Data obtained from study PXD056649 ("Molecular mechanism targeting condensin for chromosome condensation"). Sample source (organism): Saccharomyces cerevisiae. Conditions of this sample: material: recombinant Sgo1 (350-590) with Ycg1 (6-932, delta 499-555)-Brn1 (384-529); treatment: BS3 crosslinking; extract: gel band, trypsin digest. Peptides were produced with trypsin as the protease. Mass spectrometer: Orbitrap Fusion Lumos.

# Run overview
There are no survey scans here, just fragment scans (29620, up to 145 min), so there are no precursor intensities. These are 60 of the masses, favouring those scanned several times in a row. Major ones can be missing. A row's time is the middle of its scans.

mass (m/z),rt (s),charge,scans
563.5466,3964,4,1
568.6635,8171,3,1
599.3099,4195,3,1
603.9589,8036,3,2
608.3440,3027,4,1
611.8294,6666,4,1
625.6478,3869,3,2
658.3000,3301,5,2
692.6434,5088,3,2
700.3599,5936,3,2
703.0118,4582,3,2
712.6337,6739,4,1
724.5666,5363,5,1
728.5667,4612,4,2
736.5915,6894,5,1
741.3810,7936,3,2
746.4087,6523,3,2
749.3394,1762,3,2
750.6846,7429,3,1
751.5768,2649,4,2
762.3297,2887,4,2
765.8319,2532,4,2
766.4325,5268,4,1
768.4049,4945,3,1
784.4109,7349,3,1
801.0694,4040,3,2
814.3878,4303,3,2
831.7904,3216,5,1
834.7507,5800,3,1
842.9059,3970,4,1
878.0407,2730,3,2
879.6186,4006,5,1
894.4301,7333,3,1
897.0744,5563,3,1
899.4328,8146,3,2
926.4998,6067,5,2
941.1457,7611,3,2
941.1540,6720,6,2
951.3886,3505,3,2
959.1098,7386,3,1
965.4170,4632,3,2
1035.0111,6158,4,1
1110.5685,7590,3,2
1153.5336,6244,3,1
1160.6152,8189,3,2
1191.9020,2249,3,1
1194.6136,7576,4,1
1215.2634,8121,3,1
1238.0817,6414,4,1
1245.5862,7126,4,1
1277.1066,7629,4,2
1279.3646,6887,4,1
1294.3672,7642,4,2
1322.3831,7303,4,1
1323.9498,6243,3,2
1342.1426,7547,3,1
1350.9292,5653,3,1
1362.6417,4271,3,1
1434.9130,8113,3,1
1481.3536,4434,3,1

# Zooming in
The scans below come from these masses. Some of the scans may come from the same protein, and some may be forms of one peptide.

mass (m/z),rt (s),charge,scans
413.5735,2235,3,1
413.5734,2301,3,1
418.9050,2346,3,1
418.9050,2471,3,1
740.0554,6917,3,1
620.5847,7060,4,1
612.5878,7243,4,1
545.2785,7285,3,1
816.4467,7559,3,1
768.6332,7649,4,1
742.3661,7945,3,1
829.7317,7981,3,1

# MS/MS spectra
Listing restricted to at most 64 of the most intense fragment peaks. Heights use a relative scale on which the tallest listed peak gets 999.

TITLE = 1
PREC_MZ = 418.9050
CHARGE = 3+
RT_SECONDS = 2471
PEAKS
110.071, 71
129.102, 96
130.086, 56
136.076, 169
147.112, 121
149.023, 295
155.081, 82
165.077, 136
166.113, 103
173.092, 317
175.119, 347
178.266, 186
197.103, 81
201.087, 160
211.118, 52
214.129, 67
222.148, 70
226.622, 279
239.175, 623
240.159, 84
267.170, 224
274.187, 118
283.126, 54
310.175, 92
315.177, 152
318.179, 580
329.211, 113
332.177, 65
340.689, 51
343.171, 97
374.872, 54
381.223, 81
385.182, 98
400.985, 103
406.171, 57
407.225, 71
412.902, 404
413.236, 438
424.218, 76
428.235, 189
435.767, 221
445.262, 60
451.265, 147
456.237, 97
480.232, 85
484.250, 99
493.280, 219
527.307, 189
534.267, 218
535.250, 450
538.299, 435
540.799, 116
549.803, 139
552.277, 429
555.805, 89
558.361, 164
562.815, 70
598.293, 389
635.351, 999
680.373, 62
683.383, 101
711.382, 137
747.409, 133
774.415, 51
Assignments: y1 (175.12), y2++ (166.11), y3 (445.26), y5++ (329.21), y7++ (435.77), y8++ (493.28), y9+++ (381.22), b3 (385.18), b4 (484.25), b5 (598.29), b6 (711.38), b9++ (540.80), y3-NH3 (428.24), y4-NH3 (527.31), y9-NH3++ (562.82), a6 (683.38), parent-H2O+++ (412.90), parent-H2O+++ M+1 (413.24)
Best hit: [+42.0106]-ARDVNIVNRR
Certainty: outside chance, 35%
Alternative assignments: other - favoured, 65%
From: Condensin complex subunit 3 (YCG1, Q06680), if the peptide is right

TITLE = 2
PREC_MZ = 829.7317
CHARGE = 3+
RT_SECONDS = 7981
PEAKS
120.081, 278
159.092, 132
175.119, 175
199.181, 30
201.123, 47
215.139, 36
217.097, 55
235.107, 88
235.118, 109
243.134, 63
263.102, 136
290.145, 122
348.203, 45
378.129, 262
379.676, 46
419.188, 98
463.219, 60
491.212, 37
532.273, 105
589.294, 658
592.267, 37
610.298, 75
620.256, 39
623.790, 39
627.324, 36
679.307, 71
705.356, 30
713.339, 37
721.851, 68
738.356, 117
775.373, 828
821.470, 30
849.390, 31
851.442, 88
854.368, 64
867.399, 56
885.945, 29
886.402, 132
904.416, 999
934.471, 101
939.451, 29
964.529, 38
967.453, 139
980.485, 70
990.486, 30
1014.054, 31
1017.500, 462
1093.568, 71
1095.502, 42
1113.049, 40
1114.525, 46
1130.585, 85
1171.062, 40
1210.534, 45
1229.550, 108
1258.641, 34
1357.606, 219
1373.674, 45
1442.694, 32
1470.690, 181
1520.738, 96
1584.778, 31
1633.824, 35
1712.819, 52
Assignments: y1 (175.12), y2 (290.15), y3 (419.19), y4 (532.27), y5 (589.29), y6 (775.37), y7 (904.42), y8 (1017.50), y9 (1130.59), y10 (1258.64), y11 (1373.67), y12 (1520.74), y13 (1633.82), y14++ (885.95), y15++ (934.47), y18++ (1113.05), b2 (263.10), b3 (378.13), b4 (491.21), b5 (620.26), b7 (854.37), b8 (967.45), b9 (1114.53), b10 (1229.55), b11 (1357.61), b11++ (679.31), b12 (1470.69), b14 (1712.82), y6-NH3++ (379.68), y7-H2O (886.40), y16-NH3++ (990.49), a2 (235.11), a4 (463.22), a8 (939.45), a12 (1442.69), internal IE-CO (215.14), internal PH (235.12), internal IE (243.13), internal PHI (348.20), internal PHIFD (610.30), internal PHIFDQ (738.36), imm F (120.08), imm W (159.09)
Best hit: FDDIEPHIFDQLIEWGLEDR
Certainty: secure, 99%
From: Condensin complex subunit 3 (YCG1, Q06680)

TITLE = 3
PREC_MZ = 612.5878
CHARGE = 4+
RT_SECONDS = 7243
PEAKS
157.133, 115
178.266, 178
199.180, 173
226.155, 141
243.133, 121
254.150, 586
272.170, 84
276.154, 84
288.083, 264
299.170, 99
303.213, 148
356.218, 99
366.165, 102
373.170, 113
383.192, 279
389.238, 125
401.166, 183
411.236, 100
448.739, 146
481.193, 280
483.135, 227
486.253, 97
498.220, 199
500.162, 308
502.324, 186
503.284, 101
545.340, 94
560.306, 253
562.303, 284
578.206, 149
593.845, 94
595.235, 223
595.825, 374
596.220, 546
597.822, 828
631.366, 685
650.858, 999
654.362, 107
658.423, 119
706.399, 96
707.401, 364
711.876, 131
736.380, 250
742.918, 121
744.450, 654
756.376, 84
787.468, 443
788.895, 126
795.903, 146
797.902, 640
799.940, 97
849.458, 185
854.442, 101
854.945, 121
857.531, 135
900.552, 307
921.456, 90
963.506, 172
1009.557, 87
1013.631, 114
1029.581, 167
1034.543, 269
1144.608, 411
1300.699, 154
Assignments: y2 (276.15), y3 (389.24), y4 (502.32), y5 (631.37), y6 (744.45), y7 (857.53), y9 (1029.58), y10 (1144.61), b6 (706.40), b8++ (503.28), b9++ (560.31), b10++ (595.83), b14++ (795.90), internal DGD (288.08), internal LNA (299.17), internal LIE (356.22), internal LDGD (401.17)
Best hit: RLIAHDWLNALDGDLIELLEK
Certainty: secure, 99%
From: Condensin complex subunit 3 (YCG1, Q06680)

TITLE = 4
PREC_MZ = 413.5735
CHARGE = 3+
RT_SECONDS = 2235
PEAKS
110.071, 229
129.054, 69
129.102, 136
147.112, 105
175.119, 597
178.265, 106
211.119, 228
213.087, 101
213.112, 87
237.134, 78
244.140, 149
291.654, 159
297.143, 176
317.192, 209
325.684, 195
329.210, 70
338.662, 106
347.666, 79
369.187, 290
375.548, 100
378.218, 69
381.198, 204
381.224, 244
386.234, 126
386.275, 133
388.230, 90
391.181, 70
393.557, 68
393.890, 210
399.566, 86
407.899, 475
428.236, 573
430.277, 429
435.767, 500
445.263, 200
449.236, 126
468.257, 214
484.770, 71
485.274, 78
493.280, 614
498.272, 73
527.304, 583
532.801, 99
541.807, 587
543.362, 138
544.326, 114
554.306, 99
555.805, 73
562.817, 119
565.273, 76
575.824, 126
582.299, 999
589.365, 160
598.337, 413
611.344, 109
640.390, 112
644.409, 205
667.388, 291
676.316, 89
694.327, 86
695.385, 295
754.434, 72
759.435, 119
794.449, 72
Assignments: y1 (175.12), y3 (445.26), y4 (544.33), y5++ (329.21), y6++ (386.23), y7++ (435.77), y8++ (493.28), y9+++ (381.22), b3 (369.19), b4 (468.26), b5 (582.30), b5++ (291.65), b6 (695.39), b7 (794.45), b9++ (532.80), y3-NH3 (428.24), y4-NH3 (527.30), y5-NH3 (640.39), y6-NH3 (754.43), y8-NH3++ (484.77), y9-NH3++ (562.82), b2-NH3 (237.13), b5-NH3 (565.27), a5 (554.31), a6 (667.39), parent-NH3+++ (407.90), y8-NH3++ M+1 (485.27)
Best hit: [+26.0157]-ARDVNIVNRR
Certainty: favoured, 75%
Alternative assignments: other - outside chance, 25%
From: Condensin complex subunit 3 (YCG1, Q06680), if the peptide is right

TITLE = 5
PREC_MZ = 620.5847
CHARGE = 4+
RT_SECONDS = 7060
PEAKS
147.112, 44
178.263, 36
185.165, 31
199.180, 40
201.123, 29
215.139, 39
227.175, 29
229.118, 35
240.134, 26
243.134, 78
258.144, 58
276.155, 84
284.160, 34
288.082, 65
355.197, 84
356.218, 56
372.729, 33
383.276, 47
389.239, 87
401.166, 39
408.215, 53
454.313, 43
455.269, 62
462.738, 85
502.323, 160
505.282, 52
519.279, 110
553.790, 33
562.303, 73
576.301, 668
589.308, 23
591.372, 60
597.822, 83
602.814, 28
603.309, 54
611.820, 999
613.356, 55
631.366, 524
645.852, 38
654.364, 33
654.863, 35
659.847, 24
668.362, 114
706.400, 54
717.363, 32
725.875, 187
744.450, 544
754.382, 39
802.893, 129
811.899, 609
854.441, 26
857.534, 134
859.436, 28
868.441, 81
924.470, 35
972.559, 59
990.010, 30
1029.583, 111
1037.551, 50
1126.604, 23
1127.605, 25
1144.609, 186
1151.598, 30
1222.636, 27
Compared with scan 3, this peptide measures about 31.99 Da heavier. Recurring here: scan 3's y2, y3, y4, y5, y6, y7, y9 and y10. Moved by the same mass, divided by the ion's charge: scan 3's b8++ to 519.28, b9++ to 576.30, b10++ to 611.82, b14++ to 811.90.
Assignments: y1 (147.11), y2 (276.16), y3 (389.24), y4 (502.32), y5 (631.37), y6 (744.45), y6++ (372.73), y7 (857.53), y8 (972.56), y9 (1029.58), y10 (1144.61), b3 (383.28), b4 (454.31), b5 (591.37), b6 (706.40), b7 (924.47), b7++ (462.74), b8 (1037.55), b8++ (519.28), b9 (1151.60), b9++ (576.30), b10 (1222.64), b10++ (611.82), b10+++ (408.22), b11++ (668.36), b12++ (725.88), b13++ (754.38), b14++ (811.90), b15++ (868.44), y2-H2O (258.14), y5-H2O (613.36), y10-H2O (1126.60), b10-H2O++ (602.81), b10-NH3++ (603.31), b11-NH3++ (659.85), b12-NH3++ (717.36), b14-H2O++ (802.89), b15-H2O++ (859.44), internal LI-CO (199.18), internal LD-CO (201.12), internal IE-CO (215.14), internal LI (227.18), internal LD (229.12), internal IE (243.13), internal DGD (288.08), internal LIE (356.22), internal LDGD (401.17), y10-H2O M+1 (1127.61)
Best hit: RLIAHDW[+31.9898]LNALDGDLIELLEK
Certainty: probable, 90%
From: Condensin complex subunit 3 (YCG1, Q06680)

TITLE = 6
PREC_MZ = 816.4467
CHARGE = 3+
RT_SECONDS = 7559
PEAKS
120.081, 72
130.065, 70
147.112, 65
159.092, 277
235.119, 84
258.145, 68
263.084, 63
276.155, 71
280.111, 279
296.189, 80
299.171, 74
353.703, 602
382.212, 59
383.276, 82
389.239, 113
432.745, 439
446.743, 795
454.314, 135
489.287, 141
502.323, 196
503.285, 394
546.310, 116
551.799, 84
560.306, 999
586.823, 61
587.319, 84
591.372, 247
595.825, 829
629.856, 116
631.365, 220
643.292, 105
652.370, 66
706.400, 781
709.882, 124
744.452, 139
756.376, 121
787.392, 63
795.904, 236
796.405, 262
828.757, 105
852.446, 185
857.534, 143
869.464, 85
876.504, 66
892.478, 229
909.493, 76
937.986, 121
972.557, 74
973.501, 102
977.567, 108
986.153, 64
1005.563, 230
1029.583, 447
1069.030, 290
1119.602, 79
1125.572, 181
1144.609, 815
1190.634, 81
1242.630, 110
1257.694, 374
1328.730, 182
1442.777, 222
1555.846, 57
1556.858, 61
The same neutral mass as scan 3, in a different charge state, but 5 min later. Recurring here: that scan's y2, y3, y4, y5, y6, y7, y9 and y10.
Assignments: y1 (147.11), y2 (276.16), y3 (389.24), y4 (502.32), y5 (631.37), y6 (744.45), y7 (857.53), y8 (972.56), y9 (1029.58), y10 (1144.61), y11 (1257.69), y12 (1328.73), y13 (1442.78), y14 (1555.85), b3 (383.28), b4 (454.31), b5 (591.37), b5++ (296.19), b6 (706.40), b6++ (353.70), b7 (892.48), b7++ (446.74), b8 (1005.56), b8++ (503.29), b9 (1119.60), b9++ (560.31), b10 (1190.63), b10++ (595.83), b11++ (652.37), b12++ (709.88), b14++ (795.90), b15++ (852.45), b17++ (973.50), y2-H2O (258.15), b9-NH3++ (551.80), b10-H2O++ (586.82), b14-NH3++ (787.39), a8 (977.57), internal LNA (299.17), imm W (159.09), b14++ M+1 (796.41), y14 M+1 (1556.86)
Best hit: RLIAHDWLNALDGDLIELLEK
Certainty: secure, 99%
From: Condensin complex subunit 3 (YCG1, Q06680)

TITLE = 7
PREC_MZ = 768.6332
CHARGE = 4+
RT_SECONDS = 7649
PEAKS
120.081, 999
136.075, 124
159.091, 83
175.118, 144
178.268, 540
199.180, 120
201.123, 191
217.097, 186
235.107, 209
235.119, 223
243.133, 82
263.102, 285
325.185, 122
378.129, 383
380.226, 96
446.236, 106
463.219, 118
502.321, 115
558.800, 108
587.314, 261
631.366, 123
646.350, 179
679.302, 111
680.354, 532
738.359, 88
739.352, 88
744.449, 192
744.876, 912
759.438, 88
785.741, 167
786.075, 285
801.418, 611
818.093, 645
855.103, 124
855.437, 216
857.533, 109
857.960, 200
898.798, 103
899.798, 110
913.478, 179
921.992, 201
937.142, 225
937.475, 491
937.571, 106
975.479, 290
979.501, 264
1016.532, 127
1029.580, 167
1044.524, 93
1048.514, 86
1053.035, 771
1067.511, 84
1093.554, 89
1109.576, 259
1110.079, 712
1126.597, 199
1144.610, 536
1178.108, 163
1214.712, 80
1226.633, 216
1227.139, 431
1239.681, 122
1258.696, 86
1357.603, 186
Relative to scan 2, this peptide measures about 584.33 Da heavier. The peaks in common include scan 2's b2, b3, b11, b11++ and y1. Shifted by that mass, divided by the ion's charge: that scan's y14++ to 1178.11 (y19++ here), y15++ to 1226.63 (y20++ here).
Assignments: y1 (175.12), y6++ (380.23), y9++ (558.80), y10++ (587.31), y11++ (680.35), y12++ (744.88), y13++ (801.42), y14++ (857.96), y15++ (921.99), y16++ (979.50), y17++ (1053.04), y18++ (1109.58), y19++ (1178.11), y19+++ (785.74), y20++ (1226.63), y20+++ (818.09), y22+++ (898.80), y23+++ (937.14), y24+++ (975.48), b2 (263.10), b3 (378.13), b11 (1357.60), b11++ (679.30), y15-NH3++ (913.48), y17-NH3++ (1044.52), a2 (235.11), internal LS (201.12), internal PH (235.12), internal IE (243.13), internal PHIFDQ (738.36), imm F (120.08), imm W (159.09), y19+++ M+1 (786.08), y23+++ M+1 (937.48), y20++ M+1 (1227.14)
Best hit: FDDIEPHIFDQLIEWGLEDRELSVR
Certainty: secure, 99%
From: Condensin complex subunit 3 (YCG1, Q06680)

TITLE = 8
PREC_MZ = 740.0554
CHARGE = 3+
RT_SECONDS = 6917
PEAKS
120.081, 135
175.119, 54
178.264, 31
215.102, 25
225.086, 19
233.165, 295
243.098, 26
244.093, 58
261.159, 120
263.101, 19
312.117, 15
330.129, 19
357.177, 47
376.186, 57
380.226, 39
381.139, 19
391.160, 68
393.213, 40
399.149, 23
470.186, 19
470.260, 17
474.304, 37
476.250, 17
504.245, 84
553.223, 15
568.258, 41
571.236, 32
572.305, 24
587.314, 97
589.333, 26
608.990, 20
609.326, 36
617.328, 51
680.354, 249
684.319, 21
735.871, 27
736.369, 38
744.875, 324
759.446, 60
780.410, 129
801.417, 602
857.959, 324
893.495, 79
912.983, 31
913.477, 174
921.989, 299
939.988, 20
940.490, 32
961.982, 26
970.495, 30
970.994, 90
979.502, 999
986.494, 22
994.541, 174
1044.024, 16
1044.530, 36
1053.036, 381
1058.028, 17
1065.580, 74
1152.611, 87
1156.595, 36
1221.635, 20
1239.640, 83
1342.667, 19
Relative to scan 7, the neutral mass is about 853.36 Da lighter. Shared peaks include that scan's y10++, y11++, y12++, y13++, y14++, y15++, y16++ and y17++. Shifted by that mass: that scan's b11 to 504.25 (b4 here).
Assignments: y1 (175.12), y4 (474.30), y6 (759.45), y6++ (380.23), y10++ (587.31), y11++ (680.35), y12++ (744.88), y13++ (801.42), y14++ (857.96), y15++ (921.99), y16++ (979.50), y17++ (1053.04), b2 (261.16), b3 (376.19), b4 (504.25), b5 (617.33), y8-NH3 (986.49), y10-NH3 (1156.60), y11-NH3 (1342.67), y12-H2O++ (735.87), y15-H2O++ (912.98), y15-NH3++ (913.48), y16-H2O++ (970.50), y16-NH3++ (970.99), y17-H2O++ (1044.02), y17-NH3++ (1044.53), a2 (233.17), a4 (476.25), a5 (589.33), internal DQ (244.09), internal FD (263.10), internal DQL (357.18), internal FDQ (391.16), internal DQLI (470.26), imm F (120.08), y12-H2O++ M+1 (736.37)
Best hit: IFDQLIEWGLEDRELSVR
Certainty: secure, 99%
From: Condensin complex subunit 3 (YCG1, Q06680)

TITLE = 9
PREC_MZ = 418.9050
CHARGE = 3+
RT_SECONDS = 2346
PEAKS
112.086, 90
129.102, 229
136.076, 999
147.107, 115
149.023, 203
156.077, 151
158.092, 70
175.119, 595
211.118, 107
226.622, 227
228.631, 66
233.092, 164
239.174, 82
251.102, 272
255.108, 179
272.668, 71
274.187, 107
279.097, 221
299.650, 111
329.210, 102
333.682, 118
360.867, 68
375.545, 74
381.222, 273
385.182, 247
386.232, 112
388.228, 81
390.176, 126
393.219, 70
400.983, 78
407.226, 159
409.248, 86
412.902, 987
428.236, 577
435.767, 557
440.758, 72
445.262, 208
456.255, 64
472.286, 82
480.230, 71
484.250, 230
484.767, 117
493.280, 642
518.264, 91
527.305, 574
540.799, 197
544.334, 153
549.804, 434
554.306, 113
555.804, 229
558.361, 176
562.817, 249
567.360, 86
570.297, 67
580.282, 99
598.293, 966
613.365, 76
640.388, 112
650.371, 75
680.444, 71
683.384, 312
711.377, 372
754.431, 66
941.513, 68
Assignments: y1 (175.12), y3 (445.26), y4 (544.33), y4++ (272.67), y5++ (329.21), y6++ (386.23), y7++ (435.77), y8++ (493.28), y9+++ (381.22), b3 (385.18), b4 (484.25), b5 (598.29), b5++ (299.65), b6 (711.38), b9++ (540.80), y1-NH3 (158.09), y3-NH3 (428.24), y4-NH3 (527.31), y5-NH3 (640.39), y6-NH3 (754.43), y8-NH3++ (484.77), y9-NH3++ (562.82), b5-H2O (580.28), a4 (456.26), a5 (570.30), a6 (683.38), parent-H2O+++ (412.90), imm R-NH3 (112.09)
Best hit: [+42.0106]-ARDVNIVNRR
Certainty: favoured, 80%
Alternative assignments: other - outside chance, 20%
From: Condensin complex subunit 3 (YCG1, Q06680), if the peptide is right

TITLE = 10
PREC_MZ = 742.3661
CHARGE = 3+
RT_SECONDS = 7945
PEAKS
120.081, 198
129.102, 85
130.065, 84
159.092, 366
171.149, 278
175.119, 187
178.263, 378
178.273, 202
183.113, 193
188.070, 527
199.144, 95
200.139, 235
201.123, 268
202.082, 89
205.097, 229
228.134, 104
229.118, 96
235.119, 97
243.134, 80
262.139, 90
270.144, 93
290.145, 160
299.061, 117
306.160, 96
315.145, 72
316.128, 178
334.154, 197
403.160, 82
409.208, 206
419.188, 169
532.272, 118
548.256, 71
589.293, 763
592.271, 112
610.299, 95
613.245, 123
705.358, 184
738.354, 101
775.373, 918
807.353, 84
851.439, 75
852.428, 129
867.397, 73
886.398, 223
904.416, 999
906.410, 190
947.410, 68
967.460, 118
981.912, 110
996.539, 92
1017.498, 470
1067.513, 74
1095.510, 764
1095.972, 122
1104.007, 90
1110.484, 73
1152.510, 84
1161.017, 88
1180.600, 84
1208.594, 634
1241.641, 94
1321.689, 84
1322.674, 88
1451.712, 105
Relative to scan 2, this peptide measures about 262.10 Da lighter. Shared peaks include that scan's y1, y2, y3, y4, y5, y6, y7 and y8. Moved by the same mass: scan 2's b4 to 229.12 (b2 here), b7 to 592.27 (b5 here), b8 to 705.36 (b6 here), b9 to 852.43 (b7 here), b10 to 967.46 (b8 here).
Assignments: y1 (175.12), y2 (290.15), y3 (419.19), y4 (532.27), y5 (589.29), y6 (775.37), y7 (904.42), y8 (1017.50), b2 (229.12), b5 (592.27), b6 (705.36), b7 (852.43), b8 (967.46), b9 (1095.51), b9++ (548.26), b10 (1208.59), b11 (1321.69), y7-H2O (886.40), a2 (201.12), a9 (1067.51), a10 (1180.60), internal PH (235.12), internal IE (243.13), internal EW (316.13), internal PHIFD (610.30), internal PHIFDQ (738.35), imm F (120.08), imm W (159.09)
Best hit: DIEPHIFDQLIEWGLEDR
Certainty: secure, 99%
From: Condensin complex subunit 3 (YCG1, Q06680)

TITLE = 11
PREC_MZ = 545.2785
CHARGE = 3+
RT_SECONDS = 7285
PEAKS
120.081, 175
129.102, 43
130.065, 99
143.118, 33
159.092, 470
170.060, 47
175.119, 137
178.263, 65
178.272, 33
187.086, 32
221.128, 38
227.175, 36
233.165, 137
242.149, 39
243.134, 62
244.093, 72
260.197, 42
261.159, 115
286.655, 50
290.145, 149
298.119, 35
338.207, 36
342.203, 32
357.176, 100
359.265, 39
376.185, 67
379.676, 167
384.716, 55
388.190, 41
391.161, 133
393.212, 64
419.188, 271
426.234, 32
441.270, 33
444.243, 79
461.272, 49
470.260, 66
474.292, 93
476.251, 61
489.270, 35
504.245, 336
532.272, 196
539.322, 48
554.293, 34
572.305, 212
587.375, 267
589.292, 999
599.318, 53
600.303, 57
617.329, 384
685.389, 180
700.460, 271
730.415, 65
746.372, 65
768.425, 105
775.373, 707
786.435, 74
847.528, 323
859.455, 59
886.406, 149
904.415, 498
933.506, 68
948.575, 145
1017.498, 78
Compared with scan 8, this peptide measures about 584.33 Da lighter. Recurring here: that scan's b2, b3, b4, b5 and y1. Moved by the same mass, divided by the ion's charge: scan 8's y11++ to 388.19 (y6++ here).
Assignments: y1 (175.12), y2 (290.15), y3 (419.19), y4 (532.27), y5 (589.29), y6 (775.37), y6++ (388.19), y7 (904.42), y8 (1017.50), b2 (261.16), b3 (376.19), b4 (504.25), b5 (617.33), b6 (730.42), b7 (859.46), y6-NH3++ (379.68), y7-H2O (886.41), b5-H2O (599.32), b5-NH3 (600.30), a2 (233.17), a4 (476.25), internal LI (227.18), internal QL (242.15), internal IE (243.13), internal DQ (244.09), internal DQL (357.18), internal FDQ (391.16), internal DQLI (470.26), imm F (120.08), imm W (159.09)
Best hit: IFDQLIEWGLEDR
Certainty: secure, 99%
From: Condensin complex subunit 3 (YCG1, Q06680)

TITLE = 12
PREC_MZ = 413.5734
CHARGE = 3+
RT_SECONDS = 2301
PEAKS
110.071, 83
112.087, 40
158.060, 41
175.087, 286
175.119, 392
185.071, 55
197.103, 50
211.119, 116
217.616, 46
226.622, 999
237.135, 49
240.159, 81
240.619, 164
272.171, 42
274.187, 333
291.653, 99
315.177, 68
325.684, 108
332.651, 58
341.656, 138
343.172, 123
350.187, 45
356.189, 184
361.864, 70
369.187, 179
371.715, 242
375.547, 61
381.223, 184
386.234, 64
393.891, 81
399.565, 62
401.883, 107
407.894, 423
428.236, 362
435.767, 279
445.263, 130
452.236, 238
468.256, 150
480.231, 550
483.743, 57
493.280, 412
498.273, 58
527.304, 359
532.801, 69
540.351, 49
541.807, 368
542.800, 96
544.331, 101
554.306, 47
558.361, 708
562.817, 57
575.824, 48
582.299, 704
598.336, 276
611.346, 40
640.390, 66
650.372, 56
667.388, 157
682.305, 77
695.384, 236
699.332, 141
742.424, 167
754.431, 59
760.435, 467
Assignments: y1 (175.12), y3 (445.26), y4 (544.33), y6++ (386.23), y7++ (435.77), y8++ (493.28), y9+++ (381.22), b3 (369.19), b4 (468.26), b5 (582.30), b5++ (291.65), b6 (695.38), b9++ (532.80), y3-NH3 (428.24), y4-NH3 (527.30), y5-NH3 (640.39), y6-NH3 (754.43), y9-NH3++ (562.82), b2-NH3 (237.14), a5 (554.31), a6 (667.39), parent-NH3+++ (407.89), imm R-NH3 (112.09)
Best hit: [+26.0157]-ARDVNIVNRR
Certainty: favoured, 75%
Alternative assignments: other - outside chance, 25%
From: Condensin complex subunit 3 (YCG1, Q06680), if the peptide is right

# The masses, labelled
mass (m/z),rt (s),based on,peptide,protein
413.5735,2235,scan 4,[+26.0157]-ARDVNIVNRR (uncertain),"YCG1, if the peptide is right"
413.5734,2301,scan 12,[+26.0157]-ARDVNIVNRR (uncertain),"YCG1, if the peptide is right"
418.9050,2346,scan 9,[+42.0106]-ARDVNIVNRR (uncertain),"YCG1, if the peptide is right"
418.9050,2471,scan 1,[+42.0106]-ARDVNIVNRR (only a guess),"YCG1, if the peptide is right"
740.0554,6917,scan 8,IFDQLIEWGLEDRELSVR,YCG1
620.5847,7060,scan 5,RLIAHDW[+31.9898]LNALDGDLIELLEK,YCG1
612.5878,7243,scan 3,RLIAHDWLNALDGDLIELLEK,YCG1
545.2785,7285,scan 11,IFDQLIEWGLEDR,YCG1
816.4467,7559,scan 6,RLIAHDWLNALDGDLIELLEK,YCG1
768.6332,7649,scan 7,FDDIEPHIFDQLIEWGLEDRELSVR,YCG1
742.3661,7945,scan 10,DIEPHIFDQLIEWGLEDR,YCG1
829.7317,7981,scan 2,FDDIEPHIFDQLIEWGLEDR,YCG1

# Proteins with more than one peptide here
- Scans 2, 3, 5, 6, 7, 8, 10 and 11: 6 peptides of Condensin complex subunit 3 (YCG1, Q06680). These scans cover residues 268-292 and 297-317 of its 1035 residues. Scans 1, 4, 9 and 12 may belong here too.